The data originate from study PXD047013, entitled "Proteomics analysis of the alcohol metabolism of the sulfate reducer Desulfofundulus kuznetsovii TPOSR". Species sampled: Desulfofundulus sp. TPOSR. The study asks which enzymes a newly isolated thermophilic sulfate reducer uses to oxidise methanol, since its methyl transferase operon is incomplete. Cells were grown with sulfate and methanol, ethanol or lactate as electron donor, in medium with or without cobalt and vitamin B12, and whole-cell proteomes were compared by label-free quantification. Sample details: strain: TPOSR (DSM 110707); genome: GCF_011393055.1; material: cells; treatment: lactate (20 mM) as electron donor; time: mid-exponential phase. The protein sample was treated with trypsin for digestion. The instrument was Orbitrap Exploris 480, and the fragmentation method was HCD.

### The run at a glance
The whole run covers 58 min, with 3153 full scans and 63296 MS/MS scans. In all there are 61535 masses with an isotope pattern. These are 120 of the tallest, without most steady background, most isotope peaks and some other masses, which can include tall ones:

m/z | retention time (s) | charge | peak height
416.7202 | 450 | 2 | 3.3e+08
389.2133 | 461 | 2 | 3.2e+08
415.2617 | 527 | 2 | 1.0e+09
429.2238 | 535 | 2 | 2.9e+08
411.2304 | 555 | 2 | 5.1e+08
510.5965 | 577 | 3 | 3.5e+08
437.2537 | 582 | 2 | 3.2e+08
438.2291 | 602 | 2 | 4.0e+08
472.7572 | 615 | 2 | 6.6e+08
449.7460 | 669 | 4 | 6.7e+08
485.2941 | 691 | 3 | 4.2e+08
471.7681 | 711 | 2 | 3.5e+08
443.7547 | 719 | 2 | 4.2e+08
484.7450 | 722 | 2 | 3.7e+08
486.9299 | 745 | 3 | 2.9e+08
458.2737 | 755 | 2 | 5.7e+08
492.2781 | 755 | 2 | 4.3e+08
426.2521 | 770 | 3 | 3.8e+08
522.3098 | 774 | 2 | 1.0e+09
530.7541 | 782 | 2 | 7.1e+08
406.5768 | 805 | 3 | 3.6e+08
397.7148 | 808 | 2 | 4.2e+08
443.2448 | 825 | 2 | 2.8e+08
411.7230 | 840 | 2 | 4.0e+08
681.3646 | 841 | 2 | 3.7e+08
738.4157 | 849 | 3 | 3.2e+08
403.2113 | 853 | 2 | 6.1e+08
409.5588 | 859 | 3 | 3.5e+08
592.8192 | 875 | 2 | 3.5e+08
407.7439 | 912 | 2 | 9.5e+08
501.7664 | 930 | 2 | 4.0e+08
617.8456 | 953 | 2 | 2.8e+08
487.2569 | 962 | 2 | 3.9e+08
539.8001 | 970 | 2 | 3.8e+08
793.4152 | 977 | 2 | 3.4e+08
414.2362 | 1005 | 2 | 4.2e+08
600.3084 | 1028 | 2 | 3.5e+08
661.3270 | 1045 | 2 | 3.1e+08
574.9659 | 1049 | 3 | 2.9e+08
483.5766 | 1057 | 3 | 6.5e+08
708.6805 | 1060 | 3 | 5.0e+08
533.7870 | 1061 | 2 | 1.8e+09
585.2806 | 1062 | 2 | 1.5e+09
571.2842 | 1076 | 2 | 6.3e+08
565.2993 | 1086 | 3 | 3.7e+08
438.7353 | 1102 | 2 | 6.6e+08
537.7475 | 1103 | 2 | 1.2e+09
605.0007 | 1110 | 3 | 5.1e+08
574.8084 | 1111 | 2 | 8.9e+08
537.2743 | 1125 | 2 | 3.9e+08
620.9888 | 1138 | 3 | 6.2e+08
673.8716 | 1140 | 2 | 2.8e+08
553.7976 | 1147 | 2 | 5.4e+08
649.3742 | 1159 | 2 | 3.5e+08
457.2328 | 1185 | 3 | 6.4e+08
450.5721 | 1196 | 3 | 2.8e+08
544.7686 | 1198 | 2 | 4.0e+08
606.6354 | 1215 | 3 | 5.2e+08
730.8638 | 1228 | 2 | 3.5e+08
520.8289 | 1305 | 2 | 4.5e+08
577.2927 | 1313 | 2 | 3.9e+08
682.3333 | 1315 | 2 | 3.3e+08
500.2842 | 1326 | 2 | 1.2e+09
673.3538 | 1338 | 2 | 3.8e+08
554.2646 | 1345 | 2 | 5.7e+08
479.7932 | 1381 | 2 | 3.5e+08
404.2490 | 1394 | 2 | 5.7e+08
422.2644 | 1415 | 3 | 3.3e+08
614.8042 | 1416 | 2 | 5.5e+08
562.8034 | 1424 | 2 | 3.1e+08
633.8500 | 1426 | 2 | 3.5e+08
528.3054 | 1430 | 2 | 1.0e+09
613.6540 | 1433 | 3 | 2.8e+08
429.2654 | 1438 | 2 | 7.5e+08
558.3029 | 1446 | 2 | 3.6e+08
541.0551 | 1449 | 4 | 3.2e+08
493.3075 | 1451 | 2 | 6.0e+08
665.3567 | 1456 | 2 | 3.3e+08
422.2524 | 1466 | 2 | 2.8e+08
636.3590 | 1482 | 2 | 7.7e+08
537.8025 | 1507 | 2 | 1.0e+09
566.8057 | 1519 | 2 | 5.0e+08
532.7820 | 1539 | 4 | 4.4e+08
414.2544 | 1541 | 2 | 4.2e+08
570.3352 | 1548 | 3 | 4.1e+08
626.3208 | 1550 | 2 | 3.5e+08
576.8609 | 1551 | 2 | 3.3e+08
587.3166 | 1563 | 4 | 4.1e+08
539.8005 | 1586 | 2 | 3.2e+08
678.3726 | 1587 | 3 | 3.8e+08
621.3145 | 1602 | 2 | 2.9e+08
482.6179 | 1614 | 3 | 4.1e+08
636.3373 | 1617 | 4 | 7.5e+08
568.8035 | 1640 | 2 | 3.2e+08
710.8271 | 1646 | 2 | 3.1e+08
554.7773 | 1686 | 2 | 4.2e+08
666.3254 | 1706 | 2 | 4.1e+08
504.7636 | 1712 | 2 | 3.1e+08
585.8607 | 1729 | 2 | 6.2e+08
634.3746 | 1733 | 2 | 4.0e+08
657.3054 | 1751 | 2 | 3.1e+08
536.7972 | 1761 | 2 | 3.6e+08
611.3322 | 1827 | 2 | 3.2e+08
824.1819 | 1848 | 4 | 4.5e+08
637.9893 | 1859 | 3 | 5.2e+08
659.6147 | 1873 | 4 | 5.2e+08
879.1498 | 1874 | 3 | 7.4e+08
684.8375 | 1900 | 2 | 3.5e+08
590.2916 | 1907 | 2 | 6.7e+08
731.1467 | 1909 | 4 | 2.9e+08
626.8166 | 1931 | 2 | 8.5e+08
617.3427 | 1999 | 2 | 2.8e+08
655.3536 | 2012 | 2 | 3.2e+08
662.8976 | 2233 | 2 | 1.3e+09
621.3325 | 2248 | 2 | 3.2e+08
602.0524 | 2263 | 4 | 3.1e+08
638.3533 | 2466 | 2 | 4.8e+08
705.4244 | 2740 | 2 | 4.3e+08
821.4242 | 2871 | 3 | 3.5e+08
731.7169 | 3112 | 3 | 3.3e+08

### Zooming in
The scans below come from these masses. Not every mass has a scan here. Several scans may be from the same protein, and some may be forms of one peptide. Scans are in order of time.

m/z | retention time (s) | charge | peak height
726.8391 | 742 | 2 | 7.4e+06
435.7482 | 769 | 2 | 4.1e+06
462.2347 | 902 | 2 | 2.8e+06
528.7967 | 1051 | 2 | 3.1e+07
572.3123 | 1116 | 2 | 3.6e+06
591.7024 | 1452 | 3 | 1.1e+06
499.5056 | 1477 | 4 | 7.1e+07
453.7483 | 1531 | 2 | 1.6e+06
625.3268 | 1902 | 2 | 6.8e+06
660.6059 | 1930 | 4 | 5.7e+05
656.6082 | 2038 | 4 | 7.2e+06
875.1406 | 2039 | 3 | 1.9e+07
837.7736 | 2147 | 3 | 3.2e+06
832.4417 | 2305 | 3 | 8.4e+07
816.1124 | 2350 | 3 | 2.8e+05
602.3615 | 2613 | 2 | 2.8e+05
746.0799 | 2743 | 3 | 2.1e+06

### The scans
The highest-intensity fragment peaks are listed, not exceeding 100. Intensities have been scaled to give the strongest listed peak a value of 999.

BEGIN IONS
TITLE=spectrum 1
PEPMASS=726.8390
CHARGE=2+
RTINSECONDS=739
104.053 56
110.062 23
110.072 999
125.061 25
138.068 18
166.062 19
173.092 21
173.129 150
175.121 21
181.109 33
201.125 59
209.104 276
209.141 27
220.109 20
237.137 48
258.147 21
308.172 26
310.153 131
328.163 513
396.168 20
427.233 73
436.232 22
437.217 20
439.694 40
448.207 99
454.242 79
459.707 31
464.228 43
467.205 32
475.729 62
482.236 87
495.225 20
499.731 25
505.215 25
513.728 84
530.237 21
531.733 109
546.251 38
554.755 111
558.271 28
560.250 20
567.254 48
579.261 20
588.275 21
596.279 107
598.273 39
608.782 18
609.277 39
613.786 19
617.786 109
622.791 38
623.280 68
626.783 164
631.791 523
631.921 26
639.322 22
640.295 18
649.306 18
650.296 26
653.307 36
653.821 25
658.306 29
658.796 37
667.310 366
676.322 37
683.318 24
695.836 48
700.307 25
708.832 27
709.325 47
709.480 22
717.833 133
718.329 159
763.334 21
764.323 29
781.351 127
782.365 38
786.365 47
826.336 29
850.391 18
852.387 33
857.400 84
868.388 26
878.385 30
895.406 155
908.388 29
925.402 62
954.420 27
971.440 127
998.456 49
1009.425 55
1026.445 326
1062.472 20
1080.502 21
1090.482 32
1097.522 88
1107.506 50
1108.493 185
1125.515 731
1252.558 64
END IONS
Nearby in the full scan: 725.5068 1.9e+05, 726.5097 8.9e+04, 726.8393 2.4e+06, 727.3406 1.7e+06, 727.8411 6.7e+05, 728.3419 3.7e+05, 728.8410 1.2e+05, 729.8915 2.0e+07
Peak identities: 328.163 = y3 +HAT, 427.233 = y4 +V, 558.271 = y5 +M, 786.365 = y7 +NN, 857.400 = y8 +A, 971.440 = y9 +N, 1108.493 = y10 +H, 554.755 = y10 2+, 598.273 = y11 2+ +S, 1252.558 = y12 +G, 626.783 = y12 2+, 683.318 = y13 2+ +L, 201.125 = b2 +SL, 258.147 = b3 +G, 482.236 = b5 +SH, 596.279 = b6 +N, 667.310 = b7 +A, 781.351 = b8 +N, 895.406 = b9 +N, 448.207 = b9 2+, 1026.445 = b10 +M, 513.728 = b10 2+, 1125.515 = b11 +V, 631.791 = b12 2+ +H, 173.092 = y2-H2O, 310.153 = y3-H2O, 954.420 = y9-NH3, 1090.482 = y10-H2O, 464.228 = b5-H2O, 579.261 = b6-NH3, 649.306 = b7-H2O, 650.296 = b7-NH3, 764.323 = b8-NH3, 878.385 = b9-NH3, 439.694 = b9-NH3 2+, 1009.425 = b10-NH3, 505.215 = b10-NH3 2+, 1107.506 = b11-H2O, 622.791 = b12-H2O 2+, 623.280 = b12-NH3 2+, 658.306 = b13-H2O 2+, 658.796 = b13-NH3 2+, 173.129 = a2, 454.242 = a5, 639.322 = a7, 998.456 = a10, 1097.522 = a11, 717.833 = precursor-H2O 2+, 718.329 = precursor-NH3 2+, 181.109 = int. HA-CO, 209.104 = int. HA, 209.141 = int. VH-CO, 237.137 = int. VH, 308.172 = int. VHA, 396.168 = int. GSHN, 104.053 = Imm-M, 110.072 = Imm-H
Matches:
- SLGSHNANNMVHAT - 0.99
Source protein: Small ribosomal subunit protein uS5 (rpsE, A0A1M6G9G6, Desulfofundulus thermosubterraneus)

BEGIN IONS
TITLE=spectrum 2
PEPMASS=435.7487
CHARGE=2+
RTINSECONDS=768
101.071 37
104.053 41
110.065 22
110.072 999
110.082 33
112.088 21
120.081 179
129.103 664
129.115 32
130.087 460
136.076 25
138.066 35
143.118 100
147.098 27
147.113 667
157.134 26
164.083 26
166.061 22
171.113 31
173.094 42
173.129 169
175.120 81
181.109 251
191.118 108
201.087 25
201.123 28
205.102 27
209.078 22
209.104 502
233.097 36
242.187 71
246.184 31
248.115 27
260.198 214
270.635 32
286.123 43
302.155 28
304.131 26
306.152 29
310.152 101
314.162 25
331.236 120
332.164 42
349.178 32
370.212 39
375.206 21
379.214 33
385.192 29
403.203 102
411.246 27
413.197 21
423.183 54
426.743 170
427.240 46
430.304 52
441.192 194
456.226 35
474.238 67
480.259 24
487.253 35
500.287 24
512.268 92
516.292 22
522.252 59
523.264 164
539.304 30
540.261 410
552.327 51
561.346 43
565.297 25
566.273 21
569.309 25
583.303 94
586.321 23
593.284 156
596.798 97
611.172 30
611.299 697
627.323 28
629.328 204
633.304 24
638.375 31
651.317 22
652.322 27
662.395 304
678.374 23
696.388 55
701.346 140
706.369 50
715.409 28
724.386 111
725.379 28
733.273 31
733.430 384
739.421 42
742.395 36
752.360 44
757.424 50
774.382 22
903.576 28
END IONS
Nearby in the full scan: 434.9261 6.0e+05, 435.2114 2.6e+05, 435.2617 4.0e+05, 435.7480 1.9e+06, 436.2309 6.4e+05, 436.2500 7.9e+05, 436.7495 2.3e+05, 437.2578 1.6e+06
Peak identities: 147.113 = y1 +K, 260.198 = y2 +L, 331.236 = y3 +A, 430.304 = y4 +V, 561.346 = y5 +M, 662.395 = y6 +T, 733.430 = y7 +A, 209.104 = b2 +HA, 310.152 = b3 +T, 441.192 = b4 +M, 540.261 = b5 +V, 270.635 = b5 2+, 611.299 = b6 +A, 306.152 = b6 2+, 724.386 = b7 +L, 129.103 = y1-H2O, 130.087 = y1-NH3, 242.187 = y2-H2O, 423.183 = b4-H2O, 522.252 = b5-H2O, 593.284 = b6-H2O, 706.369 = b7-H2O, 181.109 = a2, 413.197 = a4, 512.268 = a5, 583.303 = a6, 696.388 = a7, 426.743 = precursor-H2O 2+, 427.240 = precursor-NH3 2+, 143.118 = int. VA-CO, 171.113 = int. VA, 173.094 = int. AT, 205.102 = int. TM-CO, 233.097 = int. TM, 302.155 = int. MVA, 332.164 = int. TMV, 403.203 = int. ATMV, 104.053 = Imm-M, 110.072 = Imm-H
Matches:
- HATMVALK - 0.99
Source protein: Small ribosomal subunit protein uS5 (rpsE, A0A1M6G9G6, Desulfofundulus thermosubterraneus)

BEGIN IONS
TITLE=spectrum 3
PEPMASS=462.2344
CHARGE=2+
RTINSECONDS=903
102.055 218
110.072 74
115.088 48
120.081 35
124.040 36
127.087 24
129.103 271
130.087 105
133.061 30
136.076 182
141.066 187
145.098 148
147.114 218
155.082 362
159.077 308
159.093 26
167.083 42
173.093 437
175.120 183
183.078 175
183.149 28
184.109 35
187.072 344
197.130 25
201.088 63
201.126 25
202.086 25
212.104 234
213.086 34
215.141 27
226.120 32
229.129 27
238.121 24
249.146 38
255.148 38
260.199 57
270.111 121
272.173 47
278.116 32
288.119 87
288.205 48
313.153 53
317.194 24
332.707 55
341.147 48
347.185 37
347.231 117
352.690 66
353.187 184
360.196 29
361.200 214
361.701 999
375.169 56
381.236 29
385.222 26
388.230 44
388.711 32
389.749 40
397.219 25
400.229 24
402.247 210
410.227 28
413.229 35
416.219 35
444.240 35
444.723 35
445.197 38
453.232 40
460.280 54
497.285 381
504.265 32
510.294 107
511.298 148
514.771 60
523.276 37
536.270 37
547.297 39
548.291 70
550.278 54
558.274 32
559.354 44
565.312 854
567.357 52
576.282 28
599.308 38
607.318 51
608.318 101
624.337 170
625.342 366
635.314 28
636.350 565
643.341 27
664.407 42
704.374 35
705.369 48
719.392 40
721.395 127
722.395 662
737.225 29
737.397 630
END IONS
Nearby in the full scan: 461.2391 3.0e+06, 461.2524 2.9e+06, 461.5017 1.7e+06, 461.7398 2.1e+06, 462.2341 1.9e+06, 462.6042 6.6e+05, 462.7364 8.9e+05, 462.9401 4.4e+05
Peak identities: 175.120 = y1 +R, 288.205 = y2 +L, 402.247 = y3 +N, 565.312 = y4 +Y, 636.350 = y5 +A, 737.397 = y6 +T, 187.072 = b2 +GE, 288.119 = b3 +T, 385.222 = y3-NH3, 548.291 = y4-NH3, 719.392 = y6-H2O, 360.196 = y6-H2O 2+, 270.111 = b3-H2O, 341.147 = b4-H2O, 159.077 = a2, 453.232 = precursor-H2O 2+, 102.055 = Imm-E, 136.076 = Imm-Y
Matches:
- GETAYNLR - 0.99
Source protein: Zinc metalloprotease (SAMN02745219_00297, A0A1M6B3Q4, Desulfofundulus thermosubterraneus)

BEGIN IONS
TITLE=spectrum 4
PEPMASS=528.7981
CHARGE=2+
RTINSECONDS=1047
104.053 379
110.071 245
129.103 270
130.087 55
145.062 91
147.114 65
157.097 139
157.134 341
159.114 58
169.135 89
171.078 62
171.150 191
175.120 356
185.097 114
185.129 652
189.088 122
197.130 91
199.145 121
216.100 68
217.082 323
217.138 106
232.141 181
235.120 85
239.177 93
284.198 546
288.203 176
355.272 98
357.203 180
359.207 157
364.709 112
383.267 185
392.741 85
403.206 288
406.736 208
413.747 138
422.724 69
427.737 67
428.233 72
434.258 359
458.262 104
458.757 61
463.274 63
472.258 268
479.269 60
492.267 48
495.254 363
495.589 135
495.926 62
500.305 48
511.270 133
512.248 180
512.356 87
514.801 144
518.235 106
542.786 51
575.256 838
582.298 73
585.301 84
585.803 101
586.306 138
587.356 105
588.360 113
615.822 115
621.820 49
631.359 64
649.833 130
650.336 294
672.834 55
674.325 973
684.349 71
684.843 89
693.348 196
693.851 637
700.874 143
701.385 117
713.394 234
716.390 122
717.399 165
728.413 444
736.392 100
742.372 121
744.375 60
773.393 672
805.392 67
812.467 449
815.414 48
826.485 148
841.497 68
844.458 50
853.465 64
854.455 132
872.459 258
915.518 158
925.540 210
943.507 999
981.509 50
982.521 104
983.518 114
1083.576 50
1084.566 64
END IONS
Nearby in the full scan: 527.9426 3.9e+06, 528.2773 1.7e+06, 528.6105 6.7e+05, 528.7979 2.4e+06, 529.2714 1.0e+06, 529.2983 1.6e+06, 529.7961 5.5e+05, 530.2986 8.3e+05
Peak identities: 175.120 = y1 +R, 232.141 = y2 +G, 403.206 = y4 +GN, 518.235 = y5 +D, 575.256 = y6 +G, 674.325 = y7 +V, 773.393 = y8 +V, 872.459 = y9 +V, 185.129 = b2 +AL, 284.198 = b3 +V, 383.267 = b4 +V, 854.455 = y9-H2O, 157.134 = a2, 355.272 = a4
Matches:
- ALVVVGDGNGR - 0.99
Source protein: Small ribosomal subunit protein uS5 (rpsE, A0A1M6G9G6, Desulfofundulus thermosubterraneus)

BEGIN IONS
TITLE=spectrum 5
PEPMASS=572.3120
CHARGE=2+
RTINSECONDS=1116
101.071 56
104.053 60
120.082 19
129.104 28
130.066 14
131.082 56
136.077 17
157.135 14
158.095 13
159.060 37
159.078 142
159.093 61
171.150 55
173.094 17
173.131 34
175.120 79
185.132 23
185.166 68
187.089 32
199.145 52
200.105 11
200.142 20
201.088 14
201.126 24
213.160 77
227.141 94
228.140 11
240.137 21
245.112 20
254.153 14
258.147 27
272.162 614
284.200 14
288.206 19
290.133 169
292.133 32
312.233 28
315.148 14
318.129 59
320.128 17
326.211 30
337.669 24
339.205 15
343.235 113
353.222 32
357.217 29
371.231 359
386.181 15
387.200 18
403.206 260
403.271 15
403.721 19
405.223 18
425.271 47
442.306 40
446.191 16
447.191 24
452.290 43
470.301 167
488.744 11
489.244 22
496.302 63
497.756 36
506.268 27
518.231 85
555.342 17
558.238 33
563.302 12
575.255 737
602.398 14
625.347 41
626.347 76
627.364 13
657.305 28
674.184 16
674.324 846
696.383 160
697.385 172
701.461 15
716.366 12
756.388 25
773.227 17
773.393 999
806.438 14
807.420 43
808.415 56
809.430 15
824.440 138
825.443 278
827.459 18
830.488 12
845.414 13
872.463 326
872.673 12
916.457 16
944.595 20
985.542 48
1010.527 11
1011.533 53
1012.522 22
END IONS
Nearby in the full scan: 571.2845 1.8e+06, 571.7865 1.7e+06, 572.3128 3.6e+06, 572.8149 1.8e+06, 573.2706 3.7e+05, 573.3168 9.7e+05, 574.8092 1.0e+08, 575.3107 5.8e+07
Against scan 4, the neutral mass is about 87.03 Da heavier. Shared peaks include that scan's y1, y4, y5, y6, y7, y8 and y9. Moved by the same mass: scan 4's b2 to 272.162 (b3 here), b3 to 371.231 (b4 here), b4 to 470.301 (b5 here).
Peak identities: 175.120 = y1 +R, 403.206 = y4 +GNG, 518.231 = y5 +D, 575.255 = y6 +G, 674.324 = y7 +V, 337.669 = y7 2+, 773.393 = y8 +V, 387.200 = y8 2+, 872.463 = y9 +V, 985.542 = y10 +L, 159.078 = b2 +SA, 272.162 = b3 +L, 371.231 = b4 +V, 470.301 = b5 +V, 158.095 = y1-NH3, 386.181 = y4-NH3, 254.153 = b3-H2O, 353.222 = b4-H2O, 452.290 = b5-H2O, 131.082 = a2, 343.235 = a4, 442.306 = a5, 563.302 = precursor-H2O 2+, 171.150 = int. VV-CO, 185.166 = int. LV-CO, 199.145 = int. VV, 213.160 = int. LV, 284.200 = int. ALV
Matches:
- SALVVVGDGNGR - 0.99
Source protein: Small ribosomal subunit protein uS5 (rpsE, A0A1M6G9G6, Desulfofundulus thermosubterraneus)

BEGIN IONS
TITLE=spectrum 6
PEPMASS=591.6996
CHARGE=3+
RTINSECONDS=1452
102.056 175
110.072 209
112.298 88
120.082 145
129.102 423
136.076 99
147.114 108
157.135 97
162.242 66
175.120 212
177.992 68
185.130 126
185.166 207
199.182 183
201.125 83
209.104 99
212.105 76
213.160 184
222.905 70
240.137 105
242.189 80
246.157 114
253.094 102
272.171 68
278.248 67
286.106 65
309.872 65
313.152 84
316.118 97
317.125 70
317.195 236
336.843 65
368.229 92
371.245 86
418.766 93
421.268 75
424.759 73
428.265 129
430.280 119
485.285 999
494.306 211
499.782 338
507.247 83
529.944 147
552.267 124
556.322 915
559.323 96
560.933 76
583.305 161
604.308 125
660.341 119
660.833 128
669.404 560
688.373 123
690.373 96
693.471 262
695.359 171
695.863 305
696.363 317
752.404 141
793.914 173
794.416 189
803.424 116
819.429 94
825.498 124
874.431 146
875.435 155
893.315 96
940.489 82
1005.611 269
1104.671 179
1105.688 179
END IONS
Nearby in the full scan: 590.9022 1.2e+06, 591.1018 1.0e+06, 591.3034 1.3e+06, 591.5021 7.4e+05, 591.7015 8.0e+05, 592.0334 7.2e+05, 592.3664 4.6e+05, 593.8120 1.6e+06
Peak identities: 175.120 = y1 +R, 371.245 = y3 +PV, 428.265 = y4 +G, 485.285 = y5 +G, 556.322 = y6 +A, 669.404 = y7 +I, 825.498 = y9 +GV, 213.160 = b2 +VL, 693.471 = b7, 1005.611 = b11, 1104.671 = b12 +V, 494.306 = b11-H2O 2+, 185.166 = a2, 212.105 = int. GGP, 240.137 = int. PAA, 313.152 = int. PGTG, 368.229 = int. KPAA
Matches:
- VLLKPAAPGTGVIAGGPVR - 0.99
Source protein: Small ribosomal subunit protein uS5 (rpsE, A0A1M6G9G6, Desulfofundulus thermosubterraneus)
Looks chimeric with: HDKRFEHPTGIAITVSDTAGEEEIAAR (5+), giving 246.157 = y2, 253.094 = b2, 317.195 = y3, 430.280 = y4, 559.323 = y5, 874.431 = y8

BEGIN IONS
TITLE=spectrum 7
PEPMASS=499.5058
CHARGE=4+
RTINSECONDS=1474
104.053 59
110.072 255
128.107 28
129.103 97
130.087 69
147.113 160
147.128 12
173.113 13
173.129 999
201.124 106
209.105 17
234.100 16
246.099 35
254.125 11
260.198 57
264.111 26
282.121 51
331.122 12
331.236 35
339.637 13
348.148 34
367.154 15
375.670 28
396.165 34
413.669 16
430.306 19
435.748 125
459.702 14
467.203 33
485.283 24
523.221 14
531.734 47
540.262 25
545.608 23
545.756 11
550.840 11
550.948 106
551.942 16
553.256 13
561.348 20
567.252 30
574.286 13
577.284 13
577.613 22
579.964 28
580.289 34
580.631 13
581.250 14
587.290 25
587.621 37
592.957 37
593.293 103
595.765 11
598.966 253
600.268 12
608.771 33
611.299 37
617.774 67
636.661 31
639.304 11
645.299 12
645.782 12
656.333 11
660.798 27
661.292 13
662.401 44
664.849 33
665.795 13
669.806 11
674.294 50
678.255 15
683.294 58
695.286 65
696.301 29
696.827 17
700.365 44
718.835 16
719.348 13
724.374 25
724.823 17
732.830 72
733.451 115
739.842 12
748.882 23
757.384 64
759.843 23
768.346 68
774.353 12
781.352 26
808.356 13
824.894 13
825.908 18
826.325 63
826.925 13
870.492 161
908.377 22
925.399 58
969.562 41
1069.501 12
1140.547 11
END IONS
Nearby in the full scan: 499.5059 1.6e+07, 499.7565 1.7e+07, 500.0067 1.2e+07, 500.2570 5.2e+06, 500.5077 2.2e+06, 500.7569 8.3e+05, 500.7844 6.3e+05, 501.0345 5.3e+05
Compared with scan 1, this peptide measures about 542.33 Da heavier. Recurring here: that scan's b2 and b8. Moved by the same mass, divided by the ion's charge: scan 1's y3 to 870.492 (y8 here), y4 to 969.562 (y9 here), y10 2+ to 825.908 (y15 2+ here).
Peak identities: 147.113 = y1 +K, 260.198 = y2 +L, 331.236 = y3 +A, 430.306 = y4 +V, 561.348 = y5 +M, 662.401 = y6 +T, 870.492 = y8 +HA, 435.748 = y8 2+, 969.562 = y9 +V, 485.283 = y9 2+, 664.849 = y12 2+ +NNM, 700.365 = y13 2+ +A, 757.384 = y14 2+ +N, 825.908 = y15 2+ +H, 550.948 = y15 3+, 579.964 = y16 3+ +S, 598.966 = y17 3+ +G, 636.661 = y18 3+ +L, 201.124 = b2 +SL, 781.352 = b8, 129.103 = y1-H2O, 130.087 = y1-NH3, 656.333 = y12-NH3 2+, 748.882 = y14-NH3 2+, 774.353 = b15-H2O 2+, 173.129 = a2, 209.105 = int. HA, 264.111 = int. GSH-H2O, 282.121 = int. GSH, 396.165 = int. GSHN, 104.053 = Imm-M, 110.072 = Imm-H
Matches:
- SLGSHNANNMVHATMVALK - 0.99
Source protein: Small ribosomal subunit protein uS5 (rpsE, A0A1M6G9G6, Desulfofundulus thermosubterraneus)

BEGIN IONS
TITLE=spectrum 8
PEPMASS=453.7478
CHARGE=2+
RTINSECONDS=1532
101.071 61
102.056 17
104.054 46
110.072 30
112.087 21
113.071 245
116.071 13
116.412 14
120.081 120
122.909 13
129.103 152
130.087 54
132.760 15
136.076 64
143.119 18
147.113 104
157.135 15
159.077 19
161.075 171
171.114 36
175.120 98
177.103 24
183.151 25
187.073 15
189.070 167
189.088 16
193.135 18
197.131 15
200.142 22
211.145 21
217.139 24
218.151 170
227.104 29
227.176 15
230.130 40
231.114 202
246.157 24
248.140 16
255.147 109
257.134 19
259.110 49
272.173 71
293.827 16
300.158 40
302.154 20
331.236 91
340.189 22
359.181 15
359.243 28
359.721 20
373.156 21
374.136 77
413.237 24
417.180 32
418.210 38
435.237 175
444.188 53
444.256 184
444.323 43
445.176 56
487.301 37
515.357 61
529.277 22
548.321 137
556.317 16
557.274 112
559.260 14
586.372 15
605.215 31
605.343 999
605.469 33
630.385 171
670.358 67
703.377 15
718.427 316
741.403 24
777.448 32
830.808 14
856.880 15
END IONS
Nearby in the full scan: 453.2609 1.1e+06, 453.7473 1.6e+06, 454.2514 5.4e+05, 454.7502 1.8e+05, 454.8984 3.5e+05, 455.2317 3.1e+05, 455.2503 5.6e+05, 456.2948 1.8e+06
Peak identities: 175.120 = y1 +R, 272.173 = y2 +P, 435.237 = y3 +Y, 548.321 = y4 +I, 605.343 = y5 +G, 718.427 = y6 +I, 359.721 = y6 2+, 189.070 = b2 +GM, 302.154 = b3 +I, 255.147 = y2-NH3, 418.210 = y3-NH3, 161.075 = a2, 143.119 = int. IG-CO, 171.114 = int. IG, 104.054 = Imm-M, 112.087 = Imm-R-NH3, 136.076 = Imm-Y
Matches:
- GMIGIYPR - 0.99
Source protein: Zinc metalloprotease (SAMN02745219_00297, A0A1M6B3Q4, Desulfofundulus thermosubterraneus)

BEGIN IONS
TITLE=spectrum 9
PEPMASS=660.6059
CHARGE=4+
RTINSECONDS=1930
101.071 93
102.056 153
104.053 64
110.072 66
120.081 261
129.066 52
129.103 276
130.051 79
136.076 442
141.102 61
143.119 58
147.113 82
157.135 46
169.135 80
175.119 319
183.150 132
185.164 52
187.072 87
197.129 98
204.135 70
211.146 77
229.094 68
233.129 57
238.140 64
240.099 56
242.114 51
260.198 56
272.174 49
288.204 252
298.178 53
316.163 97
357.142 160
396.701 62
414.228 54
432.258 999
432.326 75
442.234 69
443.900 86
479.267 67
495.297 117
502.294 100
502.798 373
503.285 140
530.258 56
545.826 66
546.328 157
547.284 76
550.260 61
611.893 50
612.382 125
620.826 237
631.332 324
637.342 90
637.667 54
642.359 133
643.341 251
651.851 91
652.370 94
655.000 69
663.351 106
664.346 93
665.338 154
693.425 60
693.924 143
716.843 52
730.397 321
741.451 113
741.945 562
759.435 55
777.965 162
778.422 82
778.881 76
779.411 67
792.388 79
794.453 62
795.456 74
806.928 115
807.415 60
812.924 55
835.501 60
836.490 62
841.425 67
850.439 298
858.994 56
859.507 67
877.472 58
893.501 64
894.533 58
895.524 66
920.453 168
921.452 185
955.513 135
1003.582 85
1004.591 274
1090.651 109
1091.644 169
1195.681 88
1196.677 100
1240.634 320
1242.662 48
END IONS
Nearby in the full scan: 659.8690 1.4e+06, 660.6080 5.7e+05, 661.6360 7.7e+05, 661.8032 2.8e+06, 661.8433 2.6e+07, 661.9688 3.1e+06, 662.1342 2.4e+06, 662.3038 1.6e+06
Peak identities: 147.113 = y1 +K, 204.135 = y2 +G, 479.267 = y5 +FGA, 665.338 = y7 +GE, 778.422 = y8 +I, 877.472 = y9 +V, 1240.634 = y12 +PHE, 620.826 = y12 2+, 806.928 = y16 2+, 850.439 = y17 2+ +S, 955.513 = y19 2+ +PL, 637.342 = y19 3+, 631.332 = b5, 316.163 = b5 2+, 730.397 = b6 +V, 414.228 = b7 2+ +P, 129.103 = y1-H2O, 841.425 = y17-H2O 2+, 298.178 = int. PLS, 101.071 = Imm-Q, 102.056 = Imm-E, 104.053 = Imm-M, 110.072 = Imm-H, 120.081 = Imm-F
Matches:
- KNM[+15.9949]IQVPLSGTTIPHEVIGEFGAGK - 0.99
Source protein: Small ribosomal subunit protein uS5 (rpsE, A0A1M6G9G6, Desulfofundulus thermosubterraneus)

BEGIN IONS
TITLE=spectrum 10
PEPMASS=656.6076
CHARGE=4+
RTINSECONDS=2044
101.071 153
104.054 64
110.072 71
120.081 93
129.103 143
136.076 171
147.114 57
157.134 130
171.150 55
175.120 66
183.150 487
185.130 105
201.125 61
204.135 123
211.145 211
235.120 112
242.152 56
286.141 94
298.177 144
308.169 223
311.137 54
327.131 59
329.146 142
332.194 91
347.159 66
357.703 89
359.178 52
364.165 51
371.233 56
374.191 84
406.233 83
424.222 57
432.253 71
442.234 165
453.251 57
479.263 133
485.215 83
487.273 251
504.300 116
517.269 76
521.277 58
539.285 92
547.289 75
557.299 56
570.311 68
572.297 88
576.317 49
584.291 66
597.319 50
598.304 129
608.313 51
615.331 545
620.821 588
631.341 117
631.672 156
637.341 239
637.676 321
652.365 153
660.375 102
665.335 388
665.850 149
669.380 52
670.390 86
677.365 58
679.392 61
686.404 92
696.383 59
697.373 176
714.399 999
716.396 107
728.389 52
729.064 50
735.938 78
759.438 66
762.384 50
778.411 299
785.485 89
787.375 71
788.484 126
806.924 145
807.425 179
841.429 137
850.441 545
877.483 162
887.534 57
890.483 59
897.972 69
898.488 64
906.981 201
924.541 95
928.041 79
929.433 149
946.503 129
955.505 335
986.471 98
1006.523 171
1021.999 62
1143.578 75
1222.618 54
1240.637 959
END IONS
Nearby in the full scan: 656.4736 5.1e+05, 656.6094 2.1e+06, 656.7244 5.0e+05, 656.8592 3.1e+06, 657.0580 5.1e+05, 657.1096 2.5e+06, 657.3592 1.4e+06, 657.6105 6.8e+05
Compared with scan 9, this peptide measures about 15.99 Da lighter. The peaks in common include that scan's y8, y9, y12, y12 2+, y16 2+, y17 2+, y19 2+ and y19 3+. Shifted by that mass, divided by the ion's charge: that scan's b5 to 615.331, b5 2+ to 308.169, b6 to 714.399, b7 2+ to 406.233.
Peak identities: 147.114 = y1 +K, 204.135 = y2 +G, 332.194 = y4 +GA, 479.263 = y5 +F, 608.313 = y6 +E, 665.335 = y7 +G, 778.411 = y8 +I, 877.483 = y9 +V, 1006.523 = y10 +E, 1143.578 = y11 +H, 572.297 = y11 2+, 1240.637 = y12 +P, 620.821 = y12 2+, 677.365 = y13 2+ +I, 806.924 = y16 2+ +GTT, 850.441 = y17 2+ +S, 906.981 = y18 2+ +L, 955.505 = y19 2+ +P, 637.341 = y19 3+, 374.191 = b3 +KNM, 487.273 = b4 +I, 615.331 = b5 +Q, 308.169 = b5 2+, 714.399 = b6 +V, 357.703 = b6 2+, 406.233 = b7 2+ +P, 924.541 = b8 +L, 807.425 = b23 3+, 129.103 = y1-H2O, 1222.618 = y12-H2O, 841.429 = y17-H2O 2+, 897.972 = y18-H2O 2+, 946.503 = y19-H2O 2+, 597.319 = b5-H2O, 598.304 = b5-NH3, 696.383 = b6-H2O, 697.373 = b6-NH3, 576.317 = b11-H2O 2+, 686.404 = a6, 183.150 = int. PL-CO, 201.125 = int. LS, 211.145 = int. PL, 235.120 = int. PH, 242.152 = int. IQ, 298.177 = int. PLS, 347.159 = int. SGTT, 359.178 = int. NMI, 364.165 = int. PHE, 557.299 = int. PLSGTT, 101.071 = Imm-Q, 104.054 = Imm-M, 110.072 = Imm-H, 120.081 = Imm-F, 637.676 = y19 3+ 13C
Matches:
- KNMIQVPLSGTTIPHEVIGEFGAGK - 0.99
Source protein: Small ribosomal subunit protein uS5 (rpsE, A0A1M6G9G6, Desulfofundulus thermosubterraneus)

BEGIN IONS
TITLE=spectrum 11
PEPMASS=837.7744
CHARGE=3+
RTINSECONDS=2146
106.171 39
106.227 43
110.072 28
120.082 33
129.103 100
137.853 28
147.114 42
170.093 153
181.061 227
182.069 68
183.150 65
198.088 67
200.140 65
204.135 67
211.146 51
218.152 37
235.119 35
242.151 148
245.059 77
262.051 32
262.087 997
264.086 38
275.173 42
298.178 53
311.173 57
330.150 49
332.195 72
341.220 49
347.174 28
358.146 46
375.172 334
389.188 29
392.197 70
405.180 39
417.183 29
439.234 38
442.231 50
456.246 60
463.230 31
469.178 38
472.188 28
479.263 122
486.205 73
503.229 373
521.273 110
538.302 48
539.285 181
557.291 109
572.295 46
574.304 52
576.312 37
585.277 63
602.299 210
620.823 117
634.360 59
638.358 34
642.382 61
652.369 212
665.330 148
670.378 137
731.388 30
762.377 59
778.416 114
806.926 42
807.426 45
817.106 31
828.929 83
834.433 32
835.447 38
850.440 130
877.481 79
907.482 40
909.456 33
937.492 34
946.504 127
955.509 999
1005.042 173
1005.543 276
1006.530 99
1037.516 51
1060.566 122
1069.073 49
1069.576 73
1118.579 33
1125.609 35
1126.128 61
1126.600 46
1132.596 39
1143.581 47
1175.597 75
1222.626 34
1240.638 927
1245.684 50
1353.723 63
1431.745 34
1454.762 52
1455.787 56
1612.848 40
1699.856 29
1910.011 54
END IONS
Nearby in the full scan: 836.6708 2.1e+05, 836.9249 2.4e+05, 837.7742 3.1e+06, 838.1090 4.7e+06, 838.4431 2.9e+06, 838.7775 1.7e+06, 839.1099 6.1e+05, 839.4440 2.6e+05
Against scan 9, the neutral mass is about 128.09 Da lighter. Recurring here: scan 9's y7, y8, y9, y12, y12 2+, y16 2+, y17 2+ and y19 2+. Moved by the same mass: that scan's b5 to 503.229 (b4 here), b6 to 602.299 (b5 here).
Peak identities: 147.114 = y1 +K, 204.135 = y2 +G, 275.173 = y3 +A, 332.195 = y4 +G, 479.263 = y5 +F, 665.330 = y7 +GE, 778.416 = y8 +I, 877.481 = y9 +V, 1006.530 = y10 +E, 1143.581 = y11 +H, 572.295 = y11 2+, 1240.638 = y12 +P, 620.823 = y12 2+, 1353.723 = y13 +I, 1454.762 = y14 +T, 1612.848 = y16 +GT, 806.926 = y16 2+, 1699.856 = y17 +S, 850.440 = y17 2+, 1910.011 = y19 +PL, 955.509 = y19 2+, 1005.042 = y20 2+ +V, 1069.073 = y21 2+ +Q, 1125.609 = y22 2+ +I, 262.087 = b2 +NM[+15.9949], 375.172 = b3 +I, 503.229 = b4 +Q, 602.299 = b5 +V, 129.103 = y1-H2O, 1222.626 = y12-H2O, 946.504 = y19-H2O 2+, 1060.566 = y21-NH3 2+, 198.088 = b2-CH4SO, 245.059 = b2-NH3, 311.173 = b3-CH4SO, 358.146 = b3-NH3, 439.234 = b4-CH4SO, 486.205 = b4-NH3, 538.302 = b5-CH4SO, 585.277 = b5-NH3, 347.174 = a3, 574.304 = a5, 183.150 = int. PL-CO, 211.146 = int. PL, 235.119 = int. PH, 242.151 = int. IQ, 298.178 = int. PLS, 341.220 = int. IQV, 389.188 = int. M[+15.9949]IQ, 405.180 = int. EFGA, 456.246 = int. PLSGT, 463.230 = int. PHEV, 110.072 = Imm-H, 120.082 = Imm-F, 807.426 = y16 2+ 13C, 1005.543 = y20 2+ 13C, 1069.576 = y21 2+ 13C
Matches:
- NM[+15.9949]IQVPLSGTTIPHEVIGEFGAGK - 0.99
Source protein: Small ribosomal subunit protein uS5 (rpsE, A0A1M6G9G6, Desulfofundulus thermosubterraneus)

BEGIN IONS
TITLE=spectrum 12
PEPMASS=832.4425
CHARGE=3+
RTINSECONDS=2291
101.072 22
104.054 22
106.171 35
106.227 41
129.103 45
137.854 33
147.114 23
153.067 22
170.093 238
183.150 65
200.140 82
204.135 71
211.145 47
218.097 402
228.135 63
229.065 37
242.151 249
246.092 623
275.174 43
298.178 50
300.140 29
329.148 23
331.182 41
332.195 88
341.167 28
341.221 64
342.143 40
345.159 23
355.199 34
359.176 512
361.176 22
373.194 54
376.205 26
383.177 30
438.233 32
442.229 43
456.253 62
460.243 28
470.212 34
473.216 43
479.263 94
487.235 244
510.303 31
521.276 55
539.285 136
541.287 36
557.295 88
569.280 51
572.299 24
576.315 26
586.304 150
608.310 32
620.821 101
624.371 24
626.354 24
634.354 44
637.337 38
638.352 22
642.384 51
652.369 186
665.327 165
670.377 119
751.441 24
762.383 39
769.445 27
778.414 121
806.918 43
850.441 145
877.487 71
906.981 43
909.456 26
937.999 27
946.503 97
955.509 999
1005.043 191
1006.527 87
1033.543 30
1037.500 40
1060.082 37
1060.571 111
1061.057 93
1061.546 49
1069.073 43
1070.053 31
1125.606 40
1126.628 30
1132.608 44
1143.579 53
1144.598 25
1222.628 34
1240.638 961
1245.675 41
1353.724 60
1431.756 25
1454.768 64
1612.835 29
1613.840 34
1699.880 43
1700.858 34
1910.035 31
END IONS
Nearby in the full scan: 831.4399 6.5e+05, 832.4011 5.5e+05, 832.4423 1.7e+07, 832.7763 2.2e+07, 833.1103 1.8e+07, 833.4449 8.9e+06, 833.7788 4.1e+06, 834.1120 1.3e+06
Compared with scan 11, this peptide measures about 16.00 Da lighter. Recurring here: scan 11's y16, y16 2+, y17, y17 2+, y19 2+, y20 2+, y21 2+ and y22 2+. Moved by the same mass: scan 11's b2 to 246.092, b3 to 359.176, b4 to 487.235, b5 to 586.304.
Peak identities: 147.114 = y1 +K, 204.135 = y2 +G, 275.174 = y3 +A, 332.195 = y4 +G, 479.263 = y5 +F, 608.310 = y6 +E, 665.327 = y7 +G, 778.414 = y8 +I, 877.487 = y9 +V, 1006.527 = y10 +E, 1143.579 = y11 +H, 572.299 = y11 2+, 1240.638 = y12 +P, 620.821 = y12 2+, 1353.724 = y13 +I, 1454.768 = y14 +T, 1612.835 = y16 +GT, 806.918 = y16 2+, 1699.880 = y17 +S, 850.441 = y17 2+, 906.981 = y18 2+ +L, 955.509 = y19 2+ +P, 1005.043 = y20 2+ +V, 1069.073 = y21 2+ +Q, 1125.606 = y22 2+ +I, 246.092 = b2 +NM, 359.176 = b3 +I, 487.235 = b4 +Q, 586.304 = b5 +V, 129.103 = y1-H2O, 1222.628 = y12-H2O, 946.503 = y19-H2O 2+, 1060.571 = y21-NH3 2+, 229.065 = b2-NH3, 341.167 = b3-H2O, 470.212 = b4-NH3, 569.280 = b5-NH3, 1700.858 = b16-NH3, 218.097 = a2, 331.182 = a3, 183.150 = int. PL-CO, 200.140 = int. QV-CO, 211.145 = int. PL, 228.135 = int. QV, 242.151 = int. IQ, 298.178 = int. PLS, 341.221 = int. IQV, 355.199 = int. PLSG, 373.194 = int. MIQ, 557.295 = int. PLSGTT, 576.315 = int. PHEVI, 101.072 = Imm-Q, 104.054 = Imm-M, 1613.840 = y16 13C
Matches:
- NMIQVPLSGTTIPHEVIGEFGAGK - 0.99
Source protein: Small ribosomal subunit protein uS5 (rpsE, A0A1M6G9G6, Desulfofundulus thermosubterraneus)

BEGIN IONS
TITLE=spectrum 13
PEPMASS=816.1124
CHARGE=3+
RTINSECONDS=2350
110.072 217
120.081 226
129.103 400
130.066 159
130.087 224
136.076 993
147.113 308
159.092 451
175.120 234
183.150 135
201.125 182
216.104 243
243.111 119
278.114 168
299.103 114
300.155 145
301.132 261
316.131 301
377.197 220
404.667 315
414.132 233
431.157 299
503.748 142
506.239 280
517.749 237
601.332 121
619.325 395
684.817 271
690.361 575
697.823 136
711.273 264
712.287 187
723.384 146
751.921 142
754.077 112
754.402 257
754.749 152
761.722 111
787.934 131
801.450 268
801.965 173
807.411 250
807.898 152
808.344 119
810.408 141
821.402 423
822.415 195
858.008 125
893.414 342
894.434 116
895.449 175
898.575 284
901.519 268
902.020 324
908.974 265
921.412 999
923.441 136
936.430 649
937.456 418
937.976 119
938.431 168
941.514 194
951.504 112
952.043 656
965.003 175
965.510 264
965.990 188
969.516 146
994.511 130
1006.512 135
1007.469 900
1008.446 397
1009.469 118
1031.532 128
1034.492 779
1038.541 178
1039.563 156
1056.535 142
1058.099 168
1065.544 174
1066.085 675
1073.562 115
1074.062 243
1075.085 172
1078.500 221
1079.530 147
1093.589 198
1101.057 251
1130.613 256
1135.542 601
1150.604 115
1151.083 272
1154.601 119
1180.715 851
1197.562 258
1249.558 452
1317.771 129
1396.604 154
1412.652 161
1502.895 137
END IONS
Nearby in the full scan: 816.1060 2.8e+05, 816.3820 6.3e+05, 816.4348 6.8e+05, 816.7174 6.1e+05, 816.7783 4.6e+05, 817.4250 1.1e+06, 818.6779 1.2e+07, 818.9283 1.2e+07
Peak identities: nothing assigned
Matches: no peptide assigned

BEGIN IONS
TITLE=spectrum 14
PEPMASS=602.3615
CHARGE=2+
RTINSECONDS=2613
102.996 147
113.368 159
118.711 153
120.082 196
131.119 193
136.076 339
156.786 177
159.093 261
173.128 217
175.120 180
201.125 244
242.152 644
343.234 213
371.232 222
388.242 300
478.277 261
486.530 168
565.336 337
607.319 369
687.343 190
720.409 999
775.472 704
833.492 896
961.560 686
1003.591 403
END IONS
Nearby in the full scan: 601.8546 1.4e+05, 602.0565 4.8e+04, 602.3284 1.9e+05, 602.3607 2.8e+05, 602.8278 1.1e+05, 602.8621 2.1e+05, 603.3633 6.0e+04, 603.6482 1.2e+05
Peak identities: 175.120 = y1 +R, 478.277 = y4 +FVG, 607.319 = y5 +E, 720.409 = y6 +L, 833.492 = y7 +I, 1003.591 = y9 +GL, 201.125 = b2 +LS, 371.232 = b4 +GL, 173.128 = a2, 343.234 = a4, 120.082 = Imm-F
Matches:
- LSGLILEFVGR - 0.99
Source protein: Zinc metalloprotease (SAMN02745219_00297, A0A1M6B3Q4, Desulfofundulus thermosubterraneus)

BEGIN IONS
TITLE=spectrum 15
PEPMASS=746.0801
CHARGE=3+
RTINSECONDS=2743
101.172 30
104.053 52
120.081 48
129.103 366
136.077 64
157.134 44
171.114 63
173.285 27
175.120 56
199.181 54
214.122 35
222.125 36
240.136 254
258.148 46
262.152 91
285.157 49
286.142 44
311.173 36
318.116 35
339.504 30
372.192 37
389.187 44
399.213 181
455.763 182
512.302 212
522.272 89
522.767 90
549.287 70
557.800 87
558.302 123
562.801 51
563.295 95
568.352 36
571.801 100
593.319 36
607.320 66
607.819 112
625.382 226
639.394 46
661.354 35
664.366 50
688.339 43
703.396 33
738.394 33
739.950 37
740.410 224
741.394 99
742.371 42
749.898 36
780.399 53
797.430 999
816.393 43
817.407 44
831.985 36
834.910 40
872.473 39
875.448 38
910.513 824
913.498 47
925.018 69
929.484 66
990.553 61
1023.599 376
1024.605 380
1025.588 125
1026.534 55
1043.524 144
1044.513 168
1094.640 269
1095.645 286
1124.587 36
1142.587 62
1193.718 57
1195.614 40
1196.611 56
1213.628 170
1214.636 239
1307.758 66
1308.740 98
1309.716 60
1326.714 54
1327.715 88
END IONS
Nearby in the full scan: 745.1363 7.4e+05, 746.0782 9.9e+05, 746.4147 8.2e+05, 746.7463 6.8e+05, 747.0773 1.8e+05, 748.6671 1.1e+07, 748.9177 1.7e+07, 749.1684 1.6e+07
Peak identities: 175.120 = y1 +R, 262.152 = y2 +S, 399.213 = y3 +H, 512.302 = y4 +L, 625.382 = y5 +I, 740.410 = y6 +D, 797.430 = y7 +G, 910.513 = y8 +I, 455.763 = y8 2+, 1023.599 = y9 +I, 1094.640 = y10 +A, 1193.718 = y11 +V, 1307.758 = y12 +N, 258.148 = b2 +EK, 389.187 = b3 +M, 780.399 = y7-NH3, 240.136 = b2-H2O, 1124.587 = b11-NH3, 562.801 = b11-NH3 2+, 1195.614 = b12-NH3, 171.114 = int. GL, 214.122 = int. NV, 285.157 = int. GLN, 286.142 = int. IGD, 104.053 = Imm-M, 1024.605 = y9 13C, 1095.645 = y10 13C, 1196.611 = b12-NH3 13C
Matches:
- EKMGQLAGLNVAIIGDILHSR as its M+1 isotope - 0.90
Source protein: Aspartate carbamoyltransferase (pyrB, A0A1M6BSZ0, Desulfofundulus thermosubterraneus)

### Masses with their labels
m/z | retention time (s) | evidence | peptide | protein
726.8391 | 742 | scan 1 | SLGSHNANNMVHAT | rpsE
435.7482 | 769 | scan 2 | HATMVALK | rpsE
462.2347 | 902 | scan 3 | GETAYNLR | Zinc metalloprotease (A0A1M6B3Q4)
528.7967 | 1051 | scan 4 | ALVVVGDGNGR | rpsE
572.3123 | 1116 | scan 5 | SALVVVGDGNGR | rpsE
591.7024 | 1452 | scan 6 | VLLKPAAPGTGVIAGGPVR | rpsE
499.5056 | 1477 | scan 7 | SLGSHNANNMVHATMVALK | rpsE
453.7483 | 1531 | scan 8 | GMIGIYPR | Zinc metalloprotease (A0A1M6B3Q4)
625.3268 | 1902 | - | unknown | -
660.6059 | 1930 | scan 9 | KNM[+15.9949]IQVPLSGTTIPHEVIGEFGAGK | rpsE
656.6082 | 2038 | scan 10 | KNMIQVPLSGTTIPHEVIGEFGAGK | rpsE
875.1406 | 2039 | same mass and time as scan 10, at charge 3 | KNMIQVPLSGTTIPHEVIGEFGAGK | rpsE
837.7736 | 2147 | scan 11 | NM[+15.9949]IQVPLSGTTIPHEVIGEFGAGK | rpsE
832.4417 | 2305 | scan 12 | NMIQVPLSGTTIPHEVIGEFGAGK | rpsE
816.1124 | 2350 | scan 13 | unknown | -
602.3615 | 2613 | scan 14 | LSGLILEFVGR | Zinc metalloprotease (A0A1M6B3Q4)
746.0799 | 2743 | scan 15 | EKMGQLAGLNVAIIGDILHSR as its M+1 isotope | pyrB

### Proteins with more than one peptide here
- Scans 1, 2, 4, 5, 6, 7, 9, 10, 11 and 12: 8 peptides of Small ribosomal subunit protein uS5 (rpsE, A0A1M6G9G6, Desulfofundulus thermosubterraneus). These scans cover residues 34-45, 69-112 and 127-145 of its 166 residues.
- Scans 3, 8 and 14: 3 peptides of Zinc metalloprotease (SAMN02745219_00297, A0A1M6B3Q4, Desulfofundulus thermosubterraneus). These scans cover residues 50-57, 197-204 and 226-236 of its 339 residues.